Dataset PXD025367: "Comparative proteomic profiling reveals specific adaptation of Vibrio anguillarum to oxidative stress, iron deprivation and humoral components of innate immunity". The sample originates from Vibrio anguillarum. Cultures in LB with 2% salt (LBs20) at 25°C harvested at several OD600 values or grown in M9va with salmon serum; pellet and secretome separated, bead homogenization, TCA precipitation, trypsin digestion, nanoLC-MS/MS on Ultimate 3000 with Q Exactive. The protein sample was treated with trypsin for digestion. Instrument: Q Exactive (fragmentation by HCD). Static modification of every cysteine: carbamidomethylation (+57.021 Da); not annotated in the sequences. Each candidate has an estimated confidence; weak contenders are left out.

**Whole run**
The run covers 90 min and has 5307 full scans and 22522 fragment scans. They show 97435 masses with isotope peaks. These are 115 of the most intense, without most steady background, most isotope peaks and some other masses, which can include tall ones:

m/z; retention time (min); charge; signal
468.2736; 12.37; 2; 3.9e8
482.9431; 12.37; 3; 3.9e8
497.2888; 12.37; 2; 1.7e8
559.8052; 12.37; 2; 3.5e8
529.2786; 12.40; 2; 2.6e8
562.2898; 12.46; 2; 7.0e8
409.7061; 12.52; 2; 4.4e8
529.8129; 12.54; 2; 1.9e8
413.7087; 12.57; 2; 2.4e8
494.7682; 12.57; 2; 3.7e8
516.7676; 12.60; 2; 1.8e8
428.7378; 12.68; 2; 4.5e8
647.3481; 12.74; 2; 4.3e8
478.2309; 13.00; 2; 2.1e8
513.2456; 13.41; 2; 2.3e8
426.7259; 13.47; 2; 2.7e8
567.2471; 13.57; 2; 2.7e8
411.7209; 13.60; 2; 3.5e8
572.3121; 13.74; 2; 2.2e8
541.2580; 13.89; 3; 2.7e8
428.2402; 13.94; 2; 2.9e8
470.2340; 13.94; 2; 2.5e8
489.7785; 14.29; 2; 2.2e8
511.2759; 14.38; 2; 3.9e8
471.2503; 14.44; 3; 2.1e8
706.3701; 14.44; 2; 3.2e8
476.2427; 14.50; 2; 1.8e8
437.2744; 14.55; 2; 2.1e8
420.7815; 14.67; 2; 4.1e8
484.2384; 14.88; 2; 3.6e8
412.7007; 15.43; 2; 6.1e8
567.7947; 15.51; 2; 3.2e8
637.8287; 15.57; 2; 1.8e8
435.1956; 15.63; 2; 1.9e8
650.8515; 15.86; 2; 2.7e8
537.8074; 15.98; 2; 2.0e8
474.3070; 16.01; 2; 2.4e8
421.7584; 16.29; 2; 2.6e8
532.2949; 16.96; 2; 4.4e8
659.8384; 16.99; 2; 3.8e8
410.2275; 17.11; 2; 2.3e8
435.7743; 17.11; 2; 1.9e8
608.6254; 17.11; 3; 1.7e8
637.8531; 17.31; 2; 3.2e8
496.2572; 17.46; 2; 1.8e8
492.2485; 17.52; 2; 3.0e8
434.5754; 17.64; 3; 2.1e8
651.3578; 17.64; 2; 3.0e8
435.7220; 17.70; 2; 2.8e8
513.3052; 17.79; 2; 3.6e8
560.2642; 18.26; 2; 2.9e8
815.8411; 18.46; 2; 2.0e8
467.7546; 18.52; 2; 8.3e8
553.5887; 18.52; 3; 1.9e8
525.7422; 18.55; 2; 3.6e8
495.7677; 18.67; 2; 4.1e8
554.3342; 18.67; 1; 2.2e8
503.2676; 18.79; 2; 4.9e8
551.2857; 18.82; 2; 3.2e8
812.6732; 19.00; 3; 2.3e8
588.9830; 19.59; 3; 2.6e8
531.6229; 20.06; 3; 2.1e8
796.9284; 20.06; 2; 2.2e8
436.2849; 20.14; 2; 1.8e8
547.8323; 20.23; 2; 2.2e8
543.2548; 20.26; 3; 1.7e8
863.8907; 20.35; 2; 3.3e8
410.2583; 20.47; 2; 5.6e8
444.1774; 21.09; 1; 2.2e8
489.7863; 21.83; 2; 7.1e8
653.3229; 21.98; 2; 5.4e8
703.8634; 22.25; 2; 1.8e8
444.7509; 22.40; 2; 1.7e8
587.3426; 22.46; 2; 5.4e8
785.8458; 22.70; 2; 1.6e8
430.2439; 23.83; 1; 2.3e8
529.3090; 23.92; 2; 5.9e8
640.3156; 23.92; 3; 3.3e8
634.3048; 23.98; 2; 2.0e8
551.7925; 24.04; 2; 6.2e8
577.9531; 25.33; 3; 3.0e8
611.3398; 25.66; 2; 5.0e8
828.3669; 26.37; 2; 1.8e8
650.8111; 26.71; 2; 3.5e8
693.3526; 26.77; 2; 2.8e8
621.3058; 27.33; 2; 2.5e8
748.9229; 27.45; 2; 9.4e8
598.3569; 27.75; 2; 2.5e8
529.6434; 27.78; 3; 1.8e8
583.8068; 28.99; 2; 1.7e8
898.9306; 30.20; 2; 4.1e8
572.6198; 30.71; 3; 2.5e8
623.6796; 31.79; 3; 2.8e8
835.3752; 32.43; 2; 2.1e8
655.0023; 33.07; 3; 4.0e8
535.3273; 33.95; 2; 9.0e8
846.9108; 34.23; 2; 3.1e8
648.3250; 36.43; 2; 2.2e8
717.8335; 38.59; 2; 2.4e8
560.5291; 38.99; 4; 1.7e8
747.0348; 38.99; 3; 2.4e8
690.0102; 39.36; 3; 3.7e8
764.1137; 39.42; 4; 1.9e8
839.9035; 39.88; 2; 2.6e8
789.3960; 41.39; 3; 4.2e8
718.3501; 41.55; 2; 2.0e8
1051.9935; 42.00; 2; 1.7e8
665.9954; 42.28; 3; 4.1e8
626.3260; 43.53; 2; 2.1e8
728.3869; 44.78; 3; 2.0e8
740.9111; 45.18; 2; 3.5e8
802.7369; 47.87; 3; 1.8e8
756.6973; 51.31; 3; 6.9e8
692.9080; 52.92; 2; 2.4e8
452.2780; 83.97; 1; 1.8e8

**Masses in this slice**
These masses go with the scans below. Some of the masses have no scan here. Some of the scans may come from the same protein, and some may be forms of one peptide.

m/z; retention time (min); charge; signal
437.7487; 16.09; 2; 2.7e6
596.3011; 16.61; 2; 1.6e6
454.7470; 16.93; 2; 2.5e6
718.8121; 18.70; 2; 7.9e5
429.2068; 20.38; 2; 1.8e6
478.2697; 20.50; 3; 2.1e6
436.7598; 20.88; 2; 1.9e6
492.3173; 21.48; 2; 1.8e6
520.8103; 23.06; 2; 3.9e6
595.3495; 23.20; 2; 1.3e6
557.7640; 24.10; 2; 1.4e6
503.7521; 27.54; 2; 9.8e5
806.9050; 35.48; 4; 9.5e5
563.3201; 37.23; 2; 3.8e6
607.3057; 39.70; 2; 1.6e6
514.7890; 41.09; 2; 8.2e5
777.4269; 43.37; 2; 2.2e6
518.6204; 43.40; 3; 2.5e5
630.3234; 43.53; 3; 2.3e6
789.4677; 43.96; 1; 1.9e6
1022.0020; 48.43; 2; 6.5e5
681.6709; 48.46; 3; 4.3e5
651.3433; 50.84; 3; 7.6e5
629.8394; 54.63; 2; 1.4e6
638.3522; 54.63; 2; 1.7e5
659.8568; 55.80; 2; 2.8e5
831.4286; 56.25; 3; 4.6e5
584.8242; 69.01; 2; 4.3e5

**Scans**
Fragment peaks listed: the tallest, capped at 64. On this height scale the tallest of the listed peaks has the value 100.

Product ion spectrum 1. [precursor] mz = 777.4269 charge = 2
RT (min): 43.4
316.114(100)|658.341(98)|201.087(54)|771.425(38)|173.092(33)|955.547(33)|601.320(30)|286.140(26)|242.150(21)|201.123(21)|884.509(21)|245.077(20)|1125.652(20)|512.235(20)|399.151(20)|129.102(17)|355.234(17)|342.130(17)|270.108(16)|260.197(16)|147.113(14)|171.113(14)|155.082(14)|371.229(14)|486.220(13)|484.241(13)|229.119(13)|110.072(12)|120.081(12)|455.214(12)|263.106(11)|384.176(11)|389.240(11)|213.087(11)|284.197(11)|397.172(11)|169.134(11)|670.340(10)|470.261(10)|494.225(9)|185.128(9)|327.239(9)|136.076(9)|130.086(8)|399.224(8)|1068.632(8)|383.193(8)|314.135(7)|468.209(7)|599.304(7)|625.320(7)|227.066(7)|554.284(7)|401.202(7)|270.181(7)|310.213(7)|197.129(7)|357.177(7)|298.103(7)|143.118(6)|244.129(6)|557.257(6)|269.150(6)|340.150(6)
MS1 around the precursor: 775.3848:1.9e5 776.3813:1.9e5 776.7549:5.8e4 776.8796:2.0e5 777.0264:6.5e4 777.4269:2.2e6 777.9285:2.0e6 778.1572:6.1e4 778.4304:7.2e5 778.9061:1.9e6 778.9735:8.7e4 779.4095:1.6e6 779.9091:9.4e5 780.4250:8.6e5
Top hit: AEDLGLALIGPDELK
Reliability: 99%
Source protein: DUF1887 family protein (ERJ77_02235, A0AAW4B8Z1)
Identified fragments: 147.11: y1+, 260.20: y2+, 389.24: y3+, 601.32: y5+, 658.34: y6+, 771.43: y7+, 884.51: y8+, 955.55: y9+, 1068.63: y10+, 1125.65: y11+, 201.09: b2+, 316.11: b3+, 486.22: b5+, 599.30: b6+, 670.34: b7+, 129.10: y1-H2O+, 130.09: y1-NH3+, 371.23: y3-H2O+, 298.10: b3-H2O+, 468.21: b5-H2O+, 173.09: a2+, 143.12: int. LG-CO, 155.08: int. GP, 171.11: int. LG, 185.13: int. LA, 201.12: int. DL-CO, 213.09: int. PD, 227.07: int. ED-H2O, 229.12: int. DL, 242.15: int. GLA, 245.08: int. ED, 270.11: int. GPD, 284.20: int. LGL, 286.14: int. DLG, 342.13: int. PDE, 355.23: int. LGLA, 383.19: int. IGPD, 399.15: int. GPDE, 399.22: int. DLGL, 455.21: int. PDEL

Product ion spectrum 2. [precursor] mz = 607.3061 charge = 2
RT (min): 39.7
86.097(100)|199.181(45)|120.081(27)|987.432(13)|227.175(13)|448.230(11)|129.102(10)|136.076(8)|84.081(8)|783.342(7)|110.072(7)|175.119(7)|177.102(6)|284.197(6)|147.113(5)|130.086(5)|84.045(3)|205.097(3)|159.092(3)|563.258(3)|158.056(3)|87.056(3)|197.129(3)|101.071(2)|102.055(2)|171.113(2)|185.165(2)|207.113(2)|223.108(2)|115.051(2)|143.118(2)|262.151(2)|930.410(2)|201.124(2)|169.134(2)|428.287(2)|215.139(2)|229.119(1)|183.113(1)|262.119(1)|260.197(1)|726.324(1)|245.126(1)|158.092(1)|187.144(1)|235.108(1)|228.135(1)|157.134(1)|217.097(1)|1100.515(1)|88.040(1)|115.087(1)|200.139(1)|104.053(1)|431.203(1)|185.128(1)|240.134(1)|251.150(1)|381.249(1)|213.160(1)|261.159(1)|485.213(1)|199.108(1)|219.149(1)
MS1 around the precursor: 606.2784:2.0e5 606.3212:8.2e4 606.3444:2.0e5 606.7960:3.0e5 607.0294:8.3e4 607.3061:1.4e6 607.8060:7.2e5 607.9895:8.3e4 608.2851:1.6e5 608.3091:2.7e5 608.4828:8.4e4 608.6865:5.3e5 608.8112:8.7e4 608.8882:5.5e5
Top hit: LLGFGYDWSR
Reliability: 99%
Source protein: Leucine--tRNA ligase (leuS, A0ABR9YZ81)
Identified fragments: 175.12: y1+, 262.15: y2+, 448.23: y3+, 563.26: y4+, 726.32: y5+, 783.34: y6+, 930.41: y7+, 987.43: y8+, 1100.52: y9+, 227.18: b2+, 284.20: b3+, 158.09: y1-NH3+, 245.13: y2-NH3+, 431.20: y3-NH3+, 485.21: y8-H2O++, 199.18: a2+, 143.12: int. LG-CO, 171.11: int. LG, 177.10: int. GF-CO, 205.10: int. GF, 262.12: int. GFG, 86.10: L/I immonium, 88.04: D immonium, 120.08: F immonium, 136.08: Y immonium, 159.09: W immonium

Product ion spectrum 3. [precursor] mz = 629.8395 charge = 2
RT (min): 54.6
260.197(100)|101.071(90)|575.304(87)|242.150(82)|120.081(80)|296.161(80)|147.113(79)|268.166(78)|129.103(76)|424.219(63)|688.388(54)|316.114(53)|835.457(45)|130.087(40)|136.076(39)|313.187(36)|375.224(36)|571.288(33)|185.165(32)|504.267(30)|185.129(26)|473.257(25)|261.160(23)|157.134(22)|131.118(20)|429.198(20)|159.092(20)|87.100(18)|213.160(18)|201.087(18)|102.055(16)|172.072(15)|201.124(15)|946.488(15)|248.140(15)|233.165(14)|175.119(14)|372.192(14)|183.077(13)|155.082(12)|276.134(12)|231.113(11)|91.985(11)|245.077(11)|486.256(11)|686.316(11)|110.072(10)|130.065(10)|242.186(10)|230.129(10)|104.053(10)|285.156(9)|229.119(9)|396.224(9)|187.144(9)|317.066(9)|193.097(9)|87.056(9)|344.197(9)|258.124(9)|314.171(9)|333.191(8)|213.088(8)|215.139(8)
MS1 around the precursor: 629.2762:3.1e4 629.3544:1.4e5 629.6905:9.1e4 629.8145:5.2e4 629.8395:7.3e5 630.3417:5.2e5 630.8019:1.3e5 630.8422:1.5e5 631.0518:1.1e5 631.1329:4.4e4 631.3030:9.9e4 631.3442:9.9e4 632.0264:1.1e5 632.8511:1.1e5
Top hit: [Gln->pyro-Glu]-QAIQFLAEDLK
Reliability: 99%
Source protein: DUF1887 family protein (ERJ77_02235, A0AAW4B8Z1)
Identified fragments: 147.11: y1+, 260.20: y2+, 375.22: y3+, 504.27: y4+, 575.30: y5+, 688.39: y6+, 835.46: y7+, 183.08: b2+, 296.16: b3+, 424.22: b4+, 571.29: b5+, 129.10: y1-H2O+, 130.09: y1-NH3+, 242.19: y2-H2O+, 486.26: y4-H2O+, 946.49: y8-NH3+, 473.26: y8-H2O++, 155.08: a2+, 268.17: a3+, 396.22: a4+, 157.13: int. AI-CO, 185.13: int. AI, 201.09: int. AE, 201.12: int. DL-CO, 229.12: int. DL, 233.17: int. FL-CO, 242.15: int. IQ, 245.08: int. ED, 248.14: int. QF-CO, 261.16: int. FL, 276.13: int. QF, 313.19: int. AIQ, 314.17: int. LAE, 316.11: int. AED, 429.20: int. LAED, 101.07: Q immonium, 102.06: E immonium, 120.08: F immonium

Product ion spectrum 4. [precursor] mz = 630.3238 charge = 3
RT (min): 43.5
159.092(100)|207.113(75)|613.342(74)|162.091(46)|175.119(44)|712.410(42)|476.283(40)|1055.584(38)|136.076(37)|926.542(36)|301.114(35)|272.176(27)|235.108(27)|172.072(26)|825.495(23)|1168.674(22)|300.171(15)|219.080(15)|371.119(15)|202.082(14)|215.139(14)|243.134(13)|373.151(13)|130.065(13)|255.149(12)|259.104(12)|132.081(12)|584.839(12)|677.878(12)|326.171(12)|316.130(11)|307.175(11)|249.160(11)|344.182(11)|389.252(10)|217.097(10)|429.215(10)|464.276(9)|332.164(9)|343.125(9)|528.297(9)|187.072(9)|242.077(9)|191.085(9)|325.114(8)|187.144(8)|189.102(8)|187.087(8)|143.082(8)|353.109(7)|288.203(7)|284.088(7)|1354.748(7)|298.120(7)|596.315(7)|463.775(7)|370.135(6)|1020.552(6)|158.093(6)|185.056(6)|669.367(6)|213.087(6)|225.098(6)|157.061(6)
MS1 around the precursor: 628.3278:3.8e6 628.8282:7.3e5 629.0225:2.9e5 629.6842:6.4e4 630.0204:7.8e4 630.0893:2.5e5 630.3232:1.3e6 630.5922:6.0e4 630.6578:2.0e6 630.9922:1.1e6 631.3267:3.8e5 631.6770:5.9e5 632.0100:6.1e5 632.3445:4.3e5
Top hit: FSNGEWLETLVHSTIR
Reliability: 99%
Source protein: DUF1887 family protein (ERJ77_02235, A0AAW4B8Z1)
Identified fragments: 175.12: y1+, 288.20: y2+, 389.25: y3+, 476.28: y4+, 613.34: y5+, 307.18: y5++, 712.41: y6+, 825.50: y7+, 926.54: y8+, 463.78: y8++, 1055.58: y9+, 528.30: y9++, 1168.67: y10+, 584.84: y10++, 1354.75: y11+, 677.88: y11++, 235.11: b2+, 158.09: y1-NH3+, 596.32: y5-NH3+, 669.37: y11-NH3++, 217.10: b2-H2O+, 207.11: a2+, 172.07: int. NG, 187.07: int. GE, 187.14: int. TL-CO, 202.08: int. SN, 215.14: int. TL, 225.10: int. HS, 243.13: int. LE, 259.10: int. SNG, 272.18: int. WL-CO, 298.12: int. EW-H2O, 300.17: int. WL, 301.11: int. NGE, 316.13: int. EW, 326.17: int. LET-H2O, 344.18: int. LET, 373.15: int. GEW, 429.22: int. EWL, 159.09: W immonium

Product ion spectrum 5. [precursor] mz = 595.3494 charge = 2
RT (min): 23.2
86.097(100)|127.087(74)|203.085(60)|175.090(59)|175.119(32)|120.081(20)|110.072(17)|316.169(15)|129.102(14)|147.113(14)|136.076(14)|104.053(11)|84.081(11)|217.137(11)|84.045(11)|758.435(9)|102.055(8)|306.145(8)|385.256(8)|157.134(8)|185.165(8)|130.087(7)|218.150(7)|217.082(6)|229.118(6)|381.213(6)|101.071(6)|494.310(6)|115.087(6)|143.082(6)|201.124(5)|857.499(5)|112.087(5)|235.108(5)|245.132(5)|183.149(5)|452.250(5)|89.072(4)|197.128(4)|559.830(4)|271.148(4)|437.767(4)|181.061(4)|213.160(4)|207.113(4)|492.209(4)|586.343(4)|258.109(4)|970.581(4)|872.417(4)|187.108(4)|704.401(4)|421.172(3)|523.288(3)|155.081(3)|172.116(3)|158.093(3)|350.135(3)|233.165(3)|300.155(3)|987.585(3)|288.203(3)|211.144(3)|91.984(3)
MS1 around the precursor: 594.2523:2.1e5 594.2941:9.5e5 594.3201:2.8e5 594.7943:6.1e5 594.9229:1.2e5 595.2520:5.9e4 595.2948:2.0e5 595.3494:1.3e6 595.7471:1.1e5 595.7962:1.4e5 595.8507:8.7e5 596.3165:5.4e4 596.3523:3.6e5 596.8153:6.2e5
Top hit: AMLVSFRPLR
Reliability: 99%
Source protein: DUF1887 family protein (ERJ77_02235, A0AAW4B8Z1)
Identified fragments: 175.12: y1+, 288.20: y2+, 385.26: y3+, 437.77: y7++, 494.31: y8++, 559.83: y9++, 203.09: b2+, 316.17: b3+, 158.09: y1-NH3+, 758.44: y6-NH3+, 857.50: y7-NH3+, 970.58: y8-NH3+, 175.09: a2+, 586.34: precursor-H2O++, 183.15: int. PL-CO, 185.17: int. LV-CO, 187.11: int. VS, 207.11: int. SF-CO, 211.14: int. PL, 213.16: int. LV, 217.14: int. ML-CO, 235.11: int. SF, 245.13: int. ML, 86.10: L/I immonium, 104.05: M immonium, 112.09: R-NH3 immonium, 120.08: F immonium

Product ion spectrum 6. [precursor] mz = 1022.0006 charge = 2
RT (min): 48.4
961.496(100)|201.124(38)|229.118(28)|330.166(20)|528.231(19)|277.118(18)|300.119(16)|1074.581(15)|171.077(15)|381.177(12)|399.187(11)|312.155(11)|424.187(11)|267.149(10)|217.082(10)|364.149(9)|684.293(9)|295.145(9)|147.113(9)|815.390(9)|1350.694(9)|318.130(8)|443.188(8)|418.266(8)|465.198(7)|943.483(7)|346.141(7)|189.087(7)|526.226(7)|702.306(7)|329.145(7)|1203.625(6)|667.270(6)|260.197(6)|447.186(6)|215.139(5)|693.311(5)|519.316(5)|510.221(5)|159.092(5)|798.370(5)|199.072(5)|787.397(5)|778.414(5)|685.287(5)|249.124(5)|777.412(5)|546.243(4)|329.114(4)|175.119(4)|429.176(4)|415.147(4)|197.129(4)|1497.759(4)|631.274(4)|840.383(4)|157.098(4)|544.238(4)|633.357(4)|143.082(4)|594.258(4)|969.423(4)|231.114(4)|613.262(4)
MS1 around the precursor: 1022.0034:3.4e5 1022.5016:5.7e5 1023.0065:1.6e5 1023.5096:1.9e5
Top hit: DITSEFFEIPSGSNTSAIK
Reliability: 99%
Source protein: DUF1887 family protein (ERJ77_02235, A0AAW4B8Z1)
Identified fragments: 147.11: y1+, 260.20: y2+, 418.27: y4+, 519.32: y5+, 633.36: y6+, 777.41: y8+, 961.50: y10+, 1074.58: y11+, 1203.63: y12+, 1350.69: y13+, 1497.76: y14+, 229.12: b2+, 330.17: b3+, 546.24: b5+, 693.31: b6+, 840.38: b7+, 969.42: b8+, 943.48: y10-H2O+, 312.16: b3-H2O+, 399.19: b4-H2O+, 528.23: b5-H2O+, 201.12: a2+, 171.08: int. TS-H2O, 189.09: int. TS, 197.13: int. IT-H2O, 199.07: int. SE-H2O, 215.14: int. IT, 217.08: int. SE, 249.12: int. EF-CO, 267.15: int. FF-CO, 277.12: int. EF, 295.15: int. FF, 300.12: int. TSE-H2O, 318.13: int. TSE, 329.15: int. PSGS, 346.14: int. SEF-H2O, 364.15: int. SEF, 424.19: int. EFF, 443.19: int. PSGSN, 465.20: int. TSEF, 544.24: int. PSGSNT

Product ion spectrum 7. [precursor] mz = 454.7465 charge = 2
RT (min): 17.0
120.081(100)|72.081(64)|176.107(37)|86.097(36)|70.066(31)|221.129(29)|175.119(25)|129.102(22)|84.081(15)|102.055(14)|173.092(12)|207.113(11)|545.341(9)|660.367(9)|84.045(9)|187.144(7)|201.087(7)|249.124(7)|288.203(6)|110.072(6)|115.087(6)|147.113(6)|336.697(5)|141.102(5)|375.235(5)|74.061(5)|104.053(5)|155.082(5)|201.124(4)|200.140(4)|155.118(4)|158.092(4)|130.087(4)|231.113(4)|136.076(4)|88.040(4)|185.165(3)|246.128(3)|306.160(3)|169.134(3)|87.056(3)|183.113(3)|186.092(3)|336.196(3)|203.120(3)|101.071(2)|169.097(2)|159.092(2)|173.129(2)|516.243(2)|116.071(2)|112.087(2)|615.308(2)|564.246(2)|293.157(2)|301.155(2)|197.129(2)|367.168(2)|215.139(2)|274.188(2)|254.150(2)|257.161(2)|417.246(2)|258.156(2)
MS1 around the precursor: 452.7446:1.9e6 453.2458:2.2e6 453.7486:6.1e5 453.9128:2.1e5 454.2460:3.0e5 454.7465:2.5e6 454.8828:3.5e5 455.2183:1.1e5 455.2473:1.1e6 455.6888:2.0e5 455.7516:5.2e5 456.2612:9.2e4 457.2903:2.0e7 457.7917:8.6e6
Top hit: FTDGLTVR
Reliability: 99%
Source protein: Leucine--tRNA ligase (leuS, A0ABR9YZ81)
Identified fragments: 175.12: y1+, 274.19: y2+, 375.24: y3+, 545.34: y5+, 660.37: y6+, 249.12: b2+, 158.09: y1-NH3+, 257.16: y2-NH3+, 231.11: b2-H2O+, 516.24: b5-H2O+, 221.13: a2+, 173.13: int. TV-CO, 183.11: int. TV-H2O, 187.14: int. LT-CO, 197.13: int. LT-H2O, 201.12: int. TV, 215.14: int. LT, 72.08: V immonium, 74.06: T immonium, 86.10: L/I immonium, 88.04: D immonium, 112.09: R-NH3 immonium, 120.08: F immonium

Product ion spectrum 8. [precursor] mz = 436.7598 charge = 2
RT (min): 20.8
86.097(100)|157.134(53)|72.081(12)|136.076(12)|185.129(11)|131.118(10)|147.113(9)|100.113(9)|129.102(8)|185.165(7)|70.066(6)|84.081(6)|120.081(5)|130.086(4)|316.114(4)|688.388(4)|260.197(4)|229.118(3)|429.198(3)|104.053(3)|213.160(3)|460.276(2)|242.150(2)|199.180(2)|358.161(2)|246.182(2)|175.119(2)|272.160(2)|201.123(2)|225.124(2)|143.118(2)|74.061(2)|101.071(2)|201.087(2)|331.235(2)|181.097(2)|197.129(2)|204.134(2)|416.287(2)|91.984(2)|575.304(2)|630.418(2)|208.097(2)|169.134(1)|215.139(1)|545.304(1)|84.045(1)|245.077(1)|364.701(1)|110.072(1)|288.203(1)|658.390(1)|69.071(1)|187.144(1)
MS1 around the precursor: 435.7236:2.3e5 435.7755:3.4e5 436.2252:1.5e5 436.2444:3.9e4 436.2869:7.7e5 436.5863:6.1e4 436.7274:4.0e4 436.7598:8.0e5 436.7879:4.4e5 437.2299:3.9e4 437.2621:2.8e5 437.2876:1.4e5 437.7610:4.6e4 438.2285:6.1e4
Top hit: AILDEALK
Reliability: 99%
Source protein: Leucine--tRNA ligase (leuS, A0ABR9YZ81)
Identified fragments: 147.11: y1+, 260.20: y2+, 331.24: y3+, 460.28: y4+, 575.30: y5+, 688.39: y6+, 185.13: b2+, 129.10: y1-H2O+, 130.09: y1-NH3+, 157.13: a2+, 201.09: int. EA, 201.12: int. LD-CO, 229.12: int. LD, 245.08: int. DE, 316.11: int. DEA, 358.16: int. LDE, 429.20: int. LDEA, 84.05: E-H2O immonium, 84.08: K-NH3 immonium, 86.10: L/I immonium

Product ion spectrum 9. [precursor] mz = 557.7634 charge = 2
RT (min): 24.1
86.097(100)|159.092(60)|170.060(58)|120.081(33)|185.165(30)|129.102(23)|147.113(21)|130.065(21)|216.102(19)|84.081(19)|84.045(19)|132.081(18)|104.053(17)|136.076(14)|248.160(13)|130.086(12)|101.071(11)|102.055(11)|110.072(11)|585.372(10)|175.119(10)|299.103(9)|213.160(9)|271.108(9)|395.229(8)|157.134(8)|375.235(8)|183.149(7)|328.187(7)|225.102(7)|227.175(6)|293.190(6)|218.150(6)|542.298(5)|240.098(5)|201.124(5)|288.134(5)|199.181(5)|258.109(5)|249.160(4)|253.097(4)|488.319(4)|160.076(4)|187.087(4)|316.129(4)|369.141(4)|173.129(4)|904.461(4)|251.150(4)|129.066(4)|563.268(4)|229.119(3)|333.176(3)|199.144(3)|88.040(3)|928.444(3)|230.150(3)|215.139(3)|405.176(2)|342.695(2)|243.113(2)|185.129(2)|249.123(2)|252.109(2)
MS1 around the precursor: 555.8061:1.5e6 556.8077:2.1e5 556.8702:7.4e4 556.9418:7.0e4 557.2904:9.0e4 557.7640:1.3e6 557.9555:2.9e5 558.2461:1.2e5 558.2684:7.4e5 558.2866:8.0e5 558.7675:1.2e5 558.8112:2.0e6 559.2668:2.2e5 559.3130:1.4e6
Top hit: WEQEFFTK
Reliability: 99%
Source protein: Leucine--tRNA ligase (leuS, A0ABR9YZ81)
Identified fragments: 147.11: y1+, 248.16: y2+, 395.23: y3+, 542.30: y4+, 928.44: y7+, 316.13: b2+, 129.10: y1-H2O+, 130.09: y1-NH3+, 230.15: y2-H2O+, 288.13: a2+, 405.18: int. QEF, 84.05: E-H2O immonium, 84.08: K-NH3 immonium, 101.07: Q immonium, 102.06: E immonium, 120.08: F immonium, 159.09: W immonium

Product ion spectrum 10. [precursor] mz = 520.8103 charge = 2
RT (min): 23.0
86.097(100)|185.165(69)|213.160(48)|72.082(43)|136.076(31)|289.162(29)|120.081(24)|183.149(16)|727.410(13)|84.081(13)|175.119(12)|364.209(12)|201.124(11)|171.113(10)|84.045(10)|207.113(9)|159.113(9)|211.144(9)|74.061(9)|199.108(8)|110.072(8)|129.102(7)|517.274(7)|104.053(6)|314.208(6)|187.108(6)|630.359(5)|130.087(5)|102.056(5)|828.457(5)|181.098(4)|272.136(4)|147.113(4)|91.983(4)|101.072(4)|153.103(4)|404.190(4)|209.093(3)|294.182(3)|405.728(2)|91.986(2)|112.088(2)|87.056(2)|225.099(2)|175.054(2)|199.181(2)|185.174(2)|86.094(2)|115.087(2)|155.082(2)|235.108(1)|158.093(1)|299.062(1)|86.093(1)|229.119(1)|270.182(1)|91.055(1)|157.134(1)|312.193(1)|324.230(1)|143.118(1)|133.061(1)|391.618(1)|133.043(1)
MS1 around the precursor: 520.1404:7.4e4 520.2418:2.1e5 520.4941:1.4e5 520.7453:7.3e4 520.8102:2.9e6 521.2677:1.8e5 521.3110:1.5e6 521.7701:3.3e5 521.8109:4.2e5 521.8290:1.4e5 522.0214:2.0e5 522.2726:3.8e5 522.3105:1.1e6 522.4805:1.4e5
Top hit: LVTPLLDNR
Reliability: 99%
Source protein: DUF1887 family protein (ERJ77_02235, A0AAW4B8Z1)
Identified fragments: 175.12: y1+, 289.16: y2+, 404.19: y3+, 517.27: y4+, 630.36: y5+, 727.41: y6+, 364.21: y6++, 828.46: y7+, 213.16: b2+, 314.21: b3+, 158.09: y1-NH3+, 272.14: y2-NH3+, 405.73: y7-H2O++, 185.17: a2+, 171.11: int. TP-CO, 181.10: int. TP-H2O, 183.15: int. PL-CO, 199.11: int. TP, 201.12: int. VT, 211.14: int. PL, 229.12: int. LD, 294.18: int. TPL-H2O, 312.19: int. TPL, 324.23: int. PLL, 72.08: V immonium, 74.06: T immonium, 86.10: L/I immonium, 87.06: N immonium, 112.09: R-NH3 immonium

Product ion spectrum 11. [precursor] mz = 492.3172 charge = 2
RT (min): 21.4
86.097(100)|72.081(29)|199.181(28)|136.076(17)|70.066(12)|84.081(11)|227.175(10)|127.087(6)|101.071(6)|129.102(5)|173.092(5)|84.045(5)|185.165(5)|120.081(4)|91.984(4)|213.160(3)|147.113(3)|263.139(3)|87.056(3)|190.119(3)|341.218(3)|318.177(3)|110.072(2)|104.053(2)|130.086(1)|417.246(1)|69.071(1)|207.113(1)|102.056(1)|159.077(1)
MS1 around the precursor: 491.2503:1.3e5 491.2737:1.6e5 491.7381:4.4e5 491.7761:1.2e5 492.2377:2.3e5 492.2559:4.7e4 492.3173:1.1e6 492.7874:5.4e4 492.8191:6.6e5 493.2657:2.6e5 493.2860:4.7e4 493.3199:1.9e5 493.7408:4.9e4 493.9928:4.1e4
Top hit: LIVLQVNGK
Reliability: 98%
Source protein: Leucine--tRNA ligase (leuS, A0ABR9YZ81)
Identified fragments: 147.11: y1+, 318.18: y3+, 417.25: y4+, 227.18: b2+, 129.10: y1-H2O+, 130.09: y1-NH3+, 199.18: a2+, 185.17: int. IV-CO, 213.16: int. IV, 341.22: int. VLQ, 72.08: V immonium, 84.05: Q-NH3 immonium, 84.08: K-NH3 immonium, 86.10: L/I immonium, 87.06: N immonium, 101.07: Q immonium

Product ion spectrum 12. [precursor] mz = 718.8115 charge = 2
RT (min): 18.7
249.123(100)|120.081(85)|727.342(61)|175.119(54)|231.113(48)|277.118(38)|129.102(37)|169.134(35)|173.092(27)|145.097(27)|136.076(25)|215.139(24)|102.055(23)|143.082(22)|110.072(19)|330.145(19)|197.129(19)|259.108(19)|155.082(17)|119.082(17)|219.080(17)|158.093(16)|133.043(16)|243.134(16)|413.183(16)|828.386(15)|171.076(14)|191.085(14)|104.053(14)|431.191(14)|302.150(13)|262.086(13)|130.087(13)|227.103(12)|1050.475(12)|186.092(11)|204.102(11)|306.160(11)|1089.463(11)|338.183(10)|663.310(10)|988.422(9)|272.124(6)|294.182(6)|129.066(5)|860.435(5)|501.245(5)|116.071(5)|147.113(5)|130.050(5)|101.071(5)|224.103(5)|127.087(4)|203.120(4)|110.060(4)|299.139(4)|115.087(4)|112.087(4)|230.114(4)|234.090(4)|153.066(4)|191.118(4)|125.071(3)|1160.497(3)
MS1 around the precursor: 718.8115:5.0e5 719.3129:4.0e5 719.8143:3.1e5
Top hit: EFATCTPEYYR
Reliability: 99%
Source protein: Leucine--tRNA ligase (leuS, A0ABR9YZ81)
Identified fragments: 175.12: y1+, 338.18: y2+, 501.25: y3+, 727.34: y5+, 828.39: y6+, 988.42: y7+, 1089.46: y8+, 1160.50: y9+, 277.12: b2+, 158.09: y1-NH3+, 259.11: b2-H2O+, 330.15: b3-H2O+, 431.19: b4-H2O+, 102.06: a1+, 249.12: a2+, 145.10: int. AT-CO, 155.08: int. AT-H2O, 173.09: int. AT, 227.10: int. PE, 234.09: int. TC-CO, 262.09: int. TC, 112.09: R-NH3 immonium, 120.08: F immonium, 133.04: C(cam) immonium, 136.08: Y immonium

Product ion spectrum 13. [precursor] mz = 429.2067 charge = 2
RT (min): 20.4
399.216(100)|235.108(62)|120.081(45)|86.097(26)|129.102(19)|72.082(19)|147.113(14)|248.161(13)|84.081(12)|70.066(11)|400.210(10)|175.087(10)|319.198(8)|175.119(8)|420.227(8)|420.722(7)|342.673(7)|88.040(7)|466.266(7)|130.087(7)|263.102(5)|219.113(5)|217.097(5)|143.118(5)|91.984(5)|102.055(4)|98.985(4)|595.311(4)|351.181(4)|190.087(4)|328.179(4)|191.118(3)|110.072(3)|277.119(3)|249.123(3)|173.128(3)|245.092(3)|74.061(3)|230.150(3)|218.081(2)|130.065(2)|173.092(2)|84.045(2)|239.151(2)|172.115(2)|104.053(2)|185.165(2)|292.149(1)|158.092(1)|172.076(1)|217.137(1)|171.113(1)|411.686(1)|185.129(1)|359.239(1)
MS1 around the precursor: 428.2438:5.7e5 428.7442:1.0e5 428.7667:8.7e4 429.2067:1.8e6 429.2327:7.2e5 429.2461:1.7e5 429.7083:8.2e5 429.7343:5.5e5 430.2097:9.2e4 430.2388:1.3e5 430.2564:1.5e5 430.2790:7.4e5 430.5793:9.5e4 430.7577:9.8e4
Top hit: DFEFATK
Reliability: 99%
Source protein: Leucine--tRNA ligase (leuS, A0ABR9YZ81)
Identified fragments: 147.11: y1+, 248.16: y2+, 319.20: y3+, 466.27: y4+, 595.31: y5+, 263.10: b2+, 129.10: y1-H2O+, 130.09: y1-NH3+, 230.15: y2-H2O+, 245.09: b2-H2O+, 88.04: a1+, 235.11: a2+, 74.06: T immonium, 84.05: E-H2O immonium, 84.08: K-NH3 immonium, 102.06: E immonium, 120.08: F immonium

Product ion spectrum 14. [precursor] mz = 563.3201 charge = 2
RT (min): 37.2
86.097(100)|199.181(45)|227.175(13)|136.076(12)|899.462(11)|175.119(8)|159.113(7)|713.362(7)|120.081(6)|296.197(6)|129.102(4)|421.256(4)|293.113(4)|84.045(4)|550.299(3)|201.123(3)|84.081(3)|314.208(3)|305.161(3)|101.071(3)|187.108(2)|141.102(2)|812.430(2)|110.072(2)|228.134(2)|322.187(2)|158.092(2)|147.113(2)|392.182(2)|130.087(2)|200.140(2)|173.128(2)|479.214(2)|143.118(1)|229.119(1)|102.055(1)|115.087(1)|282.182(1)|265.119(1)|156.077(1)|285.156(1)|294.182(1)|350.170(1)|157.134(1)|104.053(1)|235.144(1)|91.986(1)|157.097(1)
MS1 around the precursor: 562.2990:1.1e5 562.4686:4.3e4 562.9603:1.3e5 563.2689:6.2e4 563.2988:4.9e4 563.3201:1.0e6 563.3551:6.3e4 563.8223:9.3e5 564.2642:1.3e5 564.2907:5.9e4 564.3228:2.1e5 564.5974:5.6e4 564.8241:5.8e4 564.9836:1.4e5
Top hit: LLSVYEVFR
Reliability: 99%
Source protein: DUF1887 family protein (ERJ77_02235, A0AAW4B8Z1)
Identified fragments: 175.12: y1+, 322.19: y2+, 421.26: y3+, 550.30: y4+, 713.36: y5+, 812.43: y6+, 899.46: y7+, 227.18: b2+, 314.21: b3+, 158.09: y1-NH3+, 305.16: y2-NH3+, 296.20: b3-H2O+, 199.18: a2+, 159.11: int. SV-CO, 173.13: int. LS-CO, 187.11: int. SV, 201.12: int. LS, 229.12: int. EV, 265.12: int. YE-CO, 293.11: int. YE, 350.17: int. SVY, 392.18: int. VYE, 479.21: int. SVYE, 84.05: E-H2O immonium, 86.10: L/I immonium, 102.06: E immonium, 120.08: F immonium, 136.08: Y immonium

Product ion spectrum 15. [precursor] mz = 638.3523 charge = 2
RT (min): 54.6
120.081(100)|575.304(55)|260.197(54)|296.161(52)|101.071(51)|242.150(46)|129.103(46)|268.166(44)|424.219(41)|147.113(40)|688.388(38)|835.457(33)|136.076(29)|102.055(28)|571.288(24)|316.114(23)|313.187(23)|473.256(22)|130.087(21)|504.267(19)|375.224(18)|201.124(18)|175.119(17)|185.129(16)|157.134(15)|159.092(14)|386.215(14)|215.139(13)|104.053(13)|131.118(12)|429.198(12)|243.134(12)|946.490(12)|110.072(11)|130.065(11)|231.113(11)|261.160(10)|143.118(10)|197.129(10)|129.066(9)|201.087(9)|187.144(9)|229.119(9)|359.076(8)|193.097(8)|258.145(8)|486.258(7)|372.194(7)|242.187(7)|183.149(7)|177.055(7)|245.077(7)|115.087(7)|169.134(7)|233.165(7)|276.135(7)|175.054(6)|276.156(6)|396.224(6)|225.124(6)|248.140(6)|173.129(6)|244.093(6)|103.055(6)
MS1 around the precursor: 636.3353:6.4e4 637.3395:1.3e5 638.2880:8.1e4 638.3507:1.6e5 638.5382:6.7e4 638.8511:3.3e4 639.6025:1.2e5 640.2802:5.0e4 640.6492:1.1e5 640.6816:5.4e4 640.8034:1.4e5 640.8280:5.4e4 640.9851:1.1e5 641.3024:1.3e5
Against scan 3, the neutral mass is about 17.03 Da heavier. Shared peaks include scan 3's y1+, y2+, y3+, y4+, y5+, y6+ and y7+. Moved by the same mass: that scan's b3+ to 313.19.
Top hit: QAIQFLAEDLK
Reliability: 85%
Alternatives: QIAQFLAEDLK, probability 15%
These differ by one swap of neighbours.
Source protein: DUF1887 family protein (ERJ77_02235, A0AAW4B8Z1)
Identified fragments under the best match: 147.11: y1+, 260.20: y2+, 375.22: y3+, 504.27: y4+, 575.30: y5+, 688.39: y6+, 835.46: y7+, 313.19: b3+, 129.10: y1-H2O+, 130.09: y1-NH3+, 242.19: y2-H2O+, 486.26: y4-H2O+, 946.49: y8-NH3+, 473.26: y8-H2O++, 296.16: b3-NH3+, 424.22: b4-NH3+, 571.29: b5-NH3+, 101.07: a1+, 157.13: int. AI-CO, 185.13: int. AI, 201.09: int. AE, 201.12: int. DL-CO, 229.12: int. DL, 233.17: int. FL-CO, 242.15: int. IQ, 245.08: int. ED, 248.14: int. QF-CO, 261.16: int. FL, 276.14: int. QF, 316.11: int. AED, 429.20: int. LAED, 102.06: E immonium, 120.08: F immonium

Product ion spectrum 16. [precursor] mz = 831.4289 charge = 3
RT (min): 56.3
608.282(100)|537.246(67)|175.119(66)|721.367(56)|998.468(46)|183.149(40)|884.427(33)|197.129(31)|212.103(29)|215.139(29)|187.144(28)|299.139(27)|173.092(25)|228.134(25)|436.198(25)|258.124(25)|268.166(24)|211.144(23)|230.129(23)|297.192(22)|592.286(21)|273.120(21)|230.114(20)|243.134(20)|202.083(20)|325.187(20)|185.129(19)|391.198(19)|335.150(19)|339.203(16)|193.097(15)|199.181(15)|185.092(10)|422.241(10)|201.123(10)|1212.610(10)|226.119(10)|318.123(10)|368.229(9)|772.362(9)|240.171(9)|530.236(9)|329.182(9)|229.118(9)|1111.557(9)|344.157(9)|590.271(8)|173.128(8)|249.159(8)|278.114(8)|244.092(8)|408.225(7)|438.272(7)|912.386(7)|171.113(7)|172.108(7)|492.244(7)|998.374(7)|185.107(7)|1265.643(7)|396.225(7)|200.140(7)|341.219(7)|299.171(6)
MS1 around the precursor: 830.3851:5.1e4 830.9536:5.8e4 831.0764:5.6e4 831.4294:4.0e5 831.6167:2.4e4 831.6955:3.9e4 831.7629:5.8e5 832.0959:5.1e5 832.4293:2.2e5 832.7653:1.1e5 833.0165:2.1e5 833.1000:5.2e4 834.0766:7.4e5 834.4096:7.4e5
Top hit: WASNALELGPGLATLNYLATTCR
Reliability: 99%
Source protein: DUF1887 family protein (ERJ77_02235, A0AAW4B8Z1)
Identified fragments: 175.12: y1+, 335.15: y2+, 436.20: y3+, 537.25: y4+, 608.28: y5+, 721.37: y6+, 884.43: y7+, 998.47: y8+, 1111.56: y9+, 1212.61: y10+, 258.12: b2+, 530.24: b5+, 772.36: b7+, 318.12: y2-NH3+, 590.27: y5-H2O+, 230.13: a2+, 171.11: int. LG, 173.09: int. AT, 185.13: int. AL, 187.14: int. TL-CO, 197.13: int. TL-H2O, 200.14: int. LN-CO, 202.08: int. SN, 212.10: int. GPG, 215.14: int. TL, 228.13: int. LN, 243.13: int. LE, 268.17: int. LGP, 273.12: int. ASN, 278.11: int. NY, 299.17: int. NAL, 325.19: int. LGPG, 329.18: int. TLN, 339.20: int. PGLA, 344.16: int. ASNA, 391.20: int. LNY, 492.24: int. TLNY

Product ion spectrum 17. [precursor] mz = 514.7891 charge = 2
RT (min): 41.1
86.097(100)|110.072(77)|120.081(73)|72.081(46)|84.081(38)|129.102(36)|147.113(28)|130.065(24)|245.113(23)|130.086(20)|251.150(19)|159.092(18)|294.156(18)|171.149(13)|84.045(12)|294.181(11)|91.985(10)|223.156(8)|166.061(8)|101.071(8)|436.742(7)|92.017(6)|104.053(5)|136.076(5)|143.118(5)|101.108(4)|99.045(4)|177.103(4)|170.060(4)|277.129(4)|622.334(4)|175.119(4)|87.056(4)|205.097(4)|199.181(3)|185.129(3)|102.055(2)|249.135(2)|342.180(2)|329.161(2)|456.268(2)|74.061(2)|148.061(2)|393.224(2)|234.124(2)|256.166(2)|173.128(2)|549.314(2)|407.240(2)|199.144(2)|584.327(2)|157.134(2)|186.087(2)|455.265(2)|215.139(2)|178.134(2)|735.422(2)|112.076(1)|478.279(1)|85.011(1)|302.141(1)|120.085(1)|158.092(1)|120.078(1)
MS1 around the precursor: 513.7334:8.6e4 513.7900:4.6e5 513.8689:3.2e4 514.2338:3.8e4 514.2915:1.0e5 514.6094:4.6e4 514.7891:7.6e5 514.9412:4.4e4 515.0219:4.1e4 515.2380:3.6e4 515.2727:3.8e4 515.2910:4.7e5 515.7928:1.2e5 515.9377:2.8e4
Top hit: [Carbamyl]-LHLAAWFK
Reliability: 85%
Alternatives: something unlisted, probability 15%
Source protein: DUF1887 family protein (ERJ77_02235, A0AAW4B8Z1)
Identified fragments: 147.11: y1+, 294.18: y2+, 622.33: y5+, 735.42: y6+, 436.74: y7++, 294.16: b2+, 407.24: b3+, 478.28: b4+, 549.31: b5+, 130.09: y1-NH3+, 129.10: a1+, 157.13: int. LA-CO, 185.13: int. LA, 223.16: int. HL-CO, 251.15: int. HL, 256.17: int. LAA, 329.16: int. AAW, 393.22: int. HLAA, 84.08: K-NH3 immonium, 86.10: L/I immonium, 101.11: K immonium, 110.07: H immonium, 120.08: F immonium, 159.09: W immonium

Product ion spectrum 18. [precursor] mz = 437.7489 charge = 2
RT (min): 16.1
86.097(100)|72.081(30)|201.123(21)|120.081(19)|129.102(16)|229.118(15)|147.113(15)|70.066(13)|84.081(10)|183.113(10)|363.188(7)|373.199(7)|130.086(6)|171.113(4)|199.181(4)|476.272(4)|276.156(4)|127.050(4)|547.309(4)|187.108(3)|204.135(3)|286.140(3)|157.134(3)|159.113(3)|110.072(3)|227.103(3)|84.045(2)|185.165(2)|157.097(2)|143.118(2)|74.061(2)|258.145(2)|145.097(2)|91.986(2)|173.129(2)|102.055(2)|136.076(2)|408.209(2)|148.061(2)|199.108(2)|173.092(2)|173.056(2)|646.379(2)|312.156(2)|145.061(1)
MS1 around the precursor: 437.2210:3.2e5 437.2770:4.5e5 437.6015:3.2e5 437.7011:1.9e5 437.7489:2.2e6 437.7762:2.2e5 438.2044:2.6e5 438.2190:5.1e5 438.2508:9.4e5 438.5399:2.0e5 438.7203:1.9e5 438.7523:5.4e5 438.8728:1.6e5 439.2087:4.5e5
Top hit: LDVALSEK
Reliability: 99%
Source protein: DUF1887 family protein (ERJ77_02235, A0AAW4B8Z1)
Identified fragments: 147.11: y1+, 276.16: y2+, 363.19: y3+, 476.27: y4+, 547.31: y5+, 646.38: y6+, 229.12: b2+, 129.10: y1-H2O+, 130.09: y1-NH3+, 258.15: y2-H2O+, 201.12: a2+, 143.12: int. VA-CO, 171.11: int. VA, 286.14: int. DVA, 72.08: V immonium, 84.05: E-H2O immonium, 84.08: K-NH3 immonium, 86.10: L/I immonium, 102.06: E immonium

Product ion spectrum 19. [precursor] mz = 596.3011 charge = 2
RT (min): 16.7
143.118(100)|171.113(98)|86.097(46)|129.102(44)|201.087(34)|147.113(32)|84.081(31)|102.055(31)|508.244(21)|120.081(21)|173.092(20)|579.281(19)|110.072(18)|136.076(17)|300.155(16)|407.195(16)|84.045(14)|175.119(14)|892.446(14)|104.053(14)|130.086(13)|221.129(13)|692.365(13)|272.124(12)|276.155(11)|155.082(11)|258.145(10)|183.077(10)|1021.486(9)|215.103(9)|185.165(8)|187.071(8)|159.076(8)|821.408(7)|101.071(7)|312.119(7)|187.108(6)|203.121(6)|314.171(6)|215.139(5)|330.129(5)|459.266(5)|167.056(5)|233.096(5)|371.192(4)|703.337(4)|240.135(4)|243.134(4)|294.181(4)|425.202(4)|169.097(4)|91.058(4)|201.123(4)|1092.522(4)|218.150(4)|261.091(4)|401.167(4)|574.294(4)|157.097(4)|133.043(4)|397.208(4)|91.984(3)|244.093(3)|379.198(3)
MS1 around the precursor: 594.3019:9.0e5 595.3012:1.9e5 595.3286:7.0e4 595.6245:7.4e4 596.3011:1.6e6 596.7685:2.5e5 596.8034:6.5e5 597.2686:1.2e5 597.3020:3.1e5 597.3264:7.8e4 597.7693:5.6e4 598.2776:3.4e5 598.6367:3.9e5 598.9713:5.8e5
Top hit: VAEAELATMEK
Reliability: 99%
Source protein: Leucine--tRNA ligase (leuS, A0ABR9YZ81)
Identified fragments: 147.11: y1+, 276.16: y2+, 407.20: y3+, 508.24: y4+, 579.28: y5+, 692.37: y6+, 821.41: y7+, 892.45: y8+, 1021.49: y9+, 1092.52: y10+, 171.11: b2+, 300.16: b3+, 371.19: b4+, 129.10: y1-H2O+, 130.09: y1-NH3+, 258.15: y2-H2O+, 143.12: a2+, 155.08: int. AT-H2O, 173.09: int. AT, 183.08: int. AE-H2O, 201.09: int. AE, 215.14: int. EL-CO, 233.10: int. TM, 243.13: int. EL, 261.09: int. ME, 272.12: int. AEA, 312.12: int. EAE-H2O, 314.17: int. AEL, 330.13: int. EAE, 401.17: int. AEAE, 84.05: E-H2O immonium, 84.08: K-NH3 immonium, 86.10: L/I immonium, 102.06: E immonium, 104.05: M immonium

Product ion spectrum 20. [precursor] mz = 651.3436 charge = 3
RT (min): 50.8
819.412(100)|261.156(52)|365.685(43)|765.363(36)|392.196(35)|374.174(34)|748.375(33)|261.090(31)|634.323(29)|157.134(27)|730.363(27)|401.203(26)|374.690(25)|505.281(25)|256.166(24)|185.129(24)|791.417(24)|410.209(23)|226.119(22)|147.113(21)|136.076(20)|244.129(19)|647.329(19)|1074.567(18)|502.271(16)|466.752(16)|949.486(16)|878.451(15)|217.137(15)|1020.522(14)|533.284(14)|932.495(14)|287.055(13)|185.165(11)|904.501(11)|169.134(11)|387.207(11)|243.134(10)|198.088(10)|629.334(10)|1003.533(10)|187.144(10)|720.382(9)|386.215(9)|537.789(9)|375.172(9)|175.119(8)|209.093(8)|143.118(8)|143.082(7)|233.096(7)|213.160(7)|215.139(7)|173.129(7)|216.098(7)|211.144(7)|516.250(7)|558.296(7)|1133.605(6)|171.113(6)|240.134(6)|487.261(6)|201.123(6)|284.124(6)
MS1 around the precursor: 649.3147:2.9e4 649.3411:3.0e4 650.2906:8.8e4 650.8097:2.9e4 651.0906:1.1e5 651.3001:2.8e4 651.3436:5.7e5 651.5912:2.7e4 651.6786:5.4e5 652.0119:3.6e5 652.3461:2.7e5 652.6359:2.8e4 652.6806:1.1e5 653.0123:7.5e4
Top hit: RQTFNTAIAAIMELMNK
Reliability: 99%
Source protein: Leucine--tRNA ligase (leuS, A0ABR9YZ81)
Identified fragments: 147.11: y1+, 261.16: y2+, 392.20: y3+, 505.28: y4+, 634.32: y5+, 765.36: y6+, 878.45: y7+, 949.49: y8+, 1020.52: y9+, 1133.61: y10+, 386.22: b3+, 533.28: b4+, 647.33: b5+, 748.38: b6+, 374.69: b6++, 819.41: b7+, 410.21: b7++, 932.50: b8+, 466.75: b8++, 1003.53: b9+, 502.27: b9++, 1074.57: b10+, 537.79: b10++, 244.13: y2-NH3+, 375.17: y3-NH3+, 558.30: y10-H2O++, 730.36: b6-H2O+, 365.69: b6-H2O++, 401.20: b7-H2O++, 720.38: a6+, 791.42: a7+, 904.50: a8+, 143.08: int. AA, 157.13: int. AI-CO, 185.13: int. AI, 198.09: int. NT-H2O, 215.14: int. EL-CO, 216.10: int. NT, 233.10: int. ME-CO, 243.13: int. EL, 256.17: int. AIA, 261.09: int. ME, 374.17: int. IME, 387.21: int. AAIM, 487.26: int. IMEL

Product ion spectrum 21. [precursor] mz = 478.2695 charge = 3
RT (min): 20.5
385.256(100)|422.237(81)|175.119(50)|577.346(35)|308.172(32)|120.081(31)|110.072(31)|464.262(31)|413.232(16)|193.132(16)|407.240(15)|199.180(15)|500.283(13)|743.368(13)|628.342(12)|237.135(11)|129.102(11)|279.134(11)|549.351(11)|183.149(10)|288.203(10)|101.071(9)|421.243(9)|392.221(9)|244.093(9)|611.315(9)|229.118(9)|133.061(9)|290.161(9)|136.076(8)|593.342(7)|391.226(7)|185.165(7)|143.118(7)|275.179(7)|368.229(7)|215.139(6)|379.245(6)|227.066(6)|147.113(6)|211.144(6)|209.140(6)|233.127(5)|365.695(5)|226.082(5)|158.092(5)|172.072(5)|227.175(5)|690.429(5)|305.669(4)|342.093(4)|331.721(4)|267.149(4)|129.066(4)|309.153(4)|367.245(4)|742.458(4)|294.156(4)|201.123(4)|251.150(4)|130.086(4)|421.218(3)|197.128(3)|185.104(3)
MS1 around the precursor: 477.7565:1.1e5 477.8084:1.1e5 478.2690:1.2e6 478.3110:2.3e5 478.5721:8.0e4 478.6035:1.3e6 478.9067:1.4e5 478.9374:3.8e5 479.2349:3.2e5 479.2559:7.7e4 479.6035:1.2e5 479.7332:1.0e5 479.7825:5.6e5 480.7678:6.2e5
Top hit: AVHVGIIDQDPIR
Reliability: 99%
Source protein: DUF1887 family protein (ERJ77_02235, A0AAW4B8Z1)
Identified fragments: 175.12: y1+, 288.20: y2+, 385.26: y3+, 193.13: y3++, 500.28: y4+, 628.34: y5+, 743.37: y6+, 308.17: b3+, 407.24: b4+, 464.26: b5+, 577.35: b6+, 690.43: b7+, 158.09: y1-NH3+, 367.25: y3-H2O+, 368.23: y3-NH3+, 611.32: y5-NH3+, 305.67: y5-H2O++, 290.16: b3-H2O+, 143.12: a2+, 379.25: a4+, 549.35: a6+, 183.15: int. PI-CO, 199.18: int. II-CO, 201.12: int. ID-CO, 209.14: int. VH-CO, 211.14: int. PI, 227.18: int. II, 229.12: int. ID, 237.14: int. VH, 244.09: int. DQ, 294.16: int. HVG, 101.07: Q immonium, 110.07: H immonium

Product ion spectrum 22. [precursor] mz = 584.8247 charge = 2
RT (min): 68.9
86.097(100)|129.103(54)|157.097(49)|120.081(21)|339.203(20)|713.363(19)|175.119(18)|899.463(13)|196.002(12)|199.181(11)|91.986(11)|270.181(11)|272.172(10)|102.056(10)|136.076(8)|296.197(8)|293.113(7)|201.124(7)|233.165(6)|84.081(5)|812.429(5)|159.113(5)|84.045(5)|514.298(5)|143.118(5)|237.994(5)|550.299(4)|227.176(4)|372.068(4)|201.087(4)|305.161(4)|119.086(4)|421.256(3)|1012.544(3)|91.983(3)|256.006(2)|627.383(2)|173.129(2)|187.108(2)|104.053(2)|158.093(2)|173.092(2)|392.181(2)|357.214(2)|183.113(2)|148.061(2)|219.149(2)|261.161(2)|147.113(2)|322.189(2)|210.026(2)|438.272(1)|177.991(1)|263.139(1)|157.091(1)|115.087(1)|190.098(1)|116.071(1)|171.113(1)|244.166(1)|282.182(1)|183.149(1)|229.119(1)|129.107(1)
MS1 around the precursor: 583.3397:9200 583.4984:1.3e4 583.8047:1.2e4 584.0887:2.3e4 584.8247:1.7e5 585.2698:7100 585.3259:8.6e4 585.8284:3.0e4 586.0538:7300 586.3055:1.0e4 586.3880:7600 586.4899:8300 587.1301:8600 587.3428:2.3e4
Compared with scan 14, the neutral mass is about 43.01 Da heavier. Recurring here: scan 14's y1+, y2+, y3+, y4+, y5+, y6+ and y7+. Shifted by that mass: scan 14's b2+ to 270.18, b3+ to 357.21.
Top hit: [Carbamyl]-LLSVYEVFR
Reliability: 90%
Source protein: DUF1887 family protein (ERJ77_02235, A0AAW4B8Z1)
Identified fragments: 175.12: y1+, 322.19: y2+, 421.26: y3+, 550.30: y4+, 713.36: y5+, 812.43: y6+, 899.46: y7+, 1012.54: y8+, 157.10: b1+, 270.18: b2+, 357.21: b3+, 158.09: y1-NH3+, 305.16: y2-NH3+, 339.20: b3-H2O+, 438.27: b4-H2O+, 129.10: a1+, 159.11: int. SV-CO, 173.13: int. LS-CO, 183.11: int. LS-H2O, 187.11: int. SV, 201.12: int. LS, 229.12: int. EV, 263.14: int. VY, 293.11: int. YE, 392.18: int. VYE, 84.05: E-H2O immonium, 86.10: L/I immonium, 102.06: E immonium, 120.08: F immonium, 136.08: Y immonium

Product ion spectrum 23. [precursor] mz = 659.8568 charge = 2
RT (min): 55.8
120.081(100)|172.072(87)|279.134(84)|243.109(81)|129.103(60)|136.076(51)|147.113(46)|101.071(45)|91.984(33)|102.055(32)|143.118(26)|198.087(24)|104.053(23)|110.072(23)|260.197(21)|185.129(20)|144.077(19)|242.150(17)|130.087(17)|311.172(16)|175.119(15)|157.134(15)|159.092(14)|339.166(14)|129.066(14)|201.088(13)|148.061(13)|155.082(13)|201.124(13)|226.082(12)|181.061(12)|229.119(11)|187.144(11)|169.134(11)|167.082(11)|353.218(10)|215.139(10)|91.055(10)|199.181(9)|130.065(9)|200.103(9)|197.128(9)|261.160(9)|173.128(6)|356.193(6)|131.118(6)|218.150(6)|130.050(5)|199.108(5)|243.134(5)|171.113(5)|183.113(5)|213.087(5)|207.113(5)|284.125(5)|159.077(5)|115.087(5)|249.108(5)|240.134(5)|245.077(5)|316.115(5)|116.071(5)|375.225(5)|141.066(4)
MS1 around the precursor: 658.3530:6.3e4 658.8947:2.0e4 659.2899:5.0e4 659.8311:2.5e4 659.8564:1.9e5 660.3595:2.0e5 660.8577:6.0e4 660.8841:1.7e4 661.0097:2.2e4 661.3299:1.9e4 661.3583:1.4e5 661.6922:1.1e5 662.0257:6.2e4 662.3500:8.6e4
Relative to scan 15, the neutral mass is about 43.01 Da heavier. Recurring here: that scan's y1+, y2+ and y3+. Moved by the same mass: that scan's b3+ to 356.19.
Top hit: [Carbamyl]-QAIQFLAEDLK
Reliability: 90%
Source protein: DUF1887 family protein (ERJ77_02235, A0AAW4B8Z1)
Identified fragments: 147.11: y1+, 260.20: y2+, 375.23: y3+, 172.07: b1+, 243.11: b2+, 356.19: b3+, 129.10: y1-H2O+, 130.09: y1-NH3+, 226.08: b2-NH3+, 339.17: b3-NH3+, 144.08: a1+, 316.12: int. AED, 101.07: Q immonium, 102.06: E immonium, 120.08: F immonium

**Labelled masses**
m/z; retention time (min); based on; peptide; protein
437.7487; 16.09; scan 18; LDVALSEK; DUF1887 family protein (A0AAW4B8Z1)
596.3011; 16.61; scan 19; VAEAELATMEK; leuS
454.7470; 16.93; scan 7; FTDGLTVR; leuS
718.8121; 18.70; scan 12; EFATCTPEYYR; leuS
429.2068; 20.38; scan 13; DFEFATK; leuS
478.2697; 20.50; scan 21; AVHVGIIDQDPIR; DUF1887 family protein (A0AAW4B8Z1)
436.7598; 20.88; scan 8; AILDEALK; leuS
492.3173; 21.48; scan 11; LIVLQVNGK; leuS
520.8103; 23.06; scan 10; LVTPLLDNR; DUF1887 family protein (A0AAW4B8Z1)
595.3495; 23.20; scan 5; AMLVSFRPLR; DUF1887 family protein (A0AAW4B8Z1)
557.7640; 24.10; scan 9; WEQEFFTK; leuS
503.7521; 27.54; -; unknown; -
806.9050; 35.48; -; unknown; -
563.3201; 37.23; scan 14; LLSVYEVFR; DUF1887 family protein (A0AAW4B8Z1)
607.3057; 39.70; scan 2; LLGFGYDWSR; leuS
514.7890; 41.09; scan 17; [Carbamyl]-LHLAAWFK; DUF1887 family protein (A0AAW4B8Z1)
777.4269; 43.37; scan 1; AEDLGLALIGPDELK; DUF1887 family protein (A0AAW4B8Z1)
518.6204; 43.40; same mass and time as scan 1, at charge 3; AEDLGLALIGPDELK; DUF1887 family protein (A0AAW4B8Z1)
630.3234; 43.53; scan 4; FSNGEWLETLVHSTIR; DUF1887 family protein (A0AAW4B8Z1)
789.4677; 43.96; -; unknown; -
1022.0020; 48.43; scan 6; DITSEFFEIPSGSNTSAIK; DUF1887 family protein (A0AAW4B8Z1)
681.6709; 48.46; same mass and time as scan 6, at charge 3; DITSEFFEIPSGSNTSAIK; DUF1887 family protein (A0AAW4B8Z1)
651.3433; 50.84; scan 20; RQTFNTAIAAIMELMNK; leuS
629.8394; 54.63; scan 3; [Gln->pyro-Glu]-QAIQFLAEDLK; DUF1887 family protein (A0AAW4B8Z1)
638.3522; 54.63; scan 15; QAIQFLAEDLK; DUF1887 family protein (A0AAW4B8Z1)
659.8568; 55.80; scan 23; [Carbamyl]-QAIQFLAEDLK; DUF1887 family protein (A0AAW4B8Z1)
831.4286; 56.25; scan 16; WASNALELGPGLATLNYLATTCR; DUF1887 family protein (A0AAW4B8Z1)
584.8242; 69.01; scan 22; [Carbamyl]-LLSVYEVFR; DUF1887 family protein (A0AAW4B8Z1)

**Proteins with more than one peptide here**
- Scans 1, 3, 4, 5, 6, 10, 14, 15, 16, 17, 18, 21, 22 and 23: 11 peptides of DUF1887 family protein (ERJ77_02235, A0AAW4B8Z1). These scans cover residues 2-23, 52-81, 99-107, 175-197, 202-209, 246-261, 337-346, 353-367 and 371-378 of its 386 residues.
- Scans 2, 7, 8, 9, 11, 12, 13, 19 and 20: 9 peptides of Leucine--tRNA ligase (leuS, A0ABR9YZ81). These scans cover residues 114-142, 289-299, 344-350, 717-733, 746-753, 798-806 and 835-842 of its 857 residues.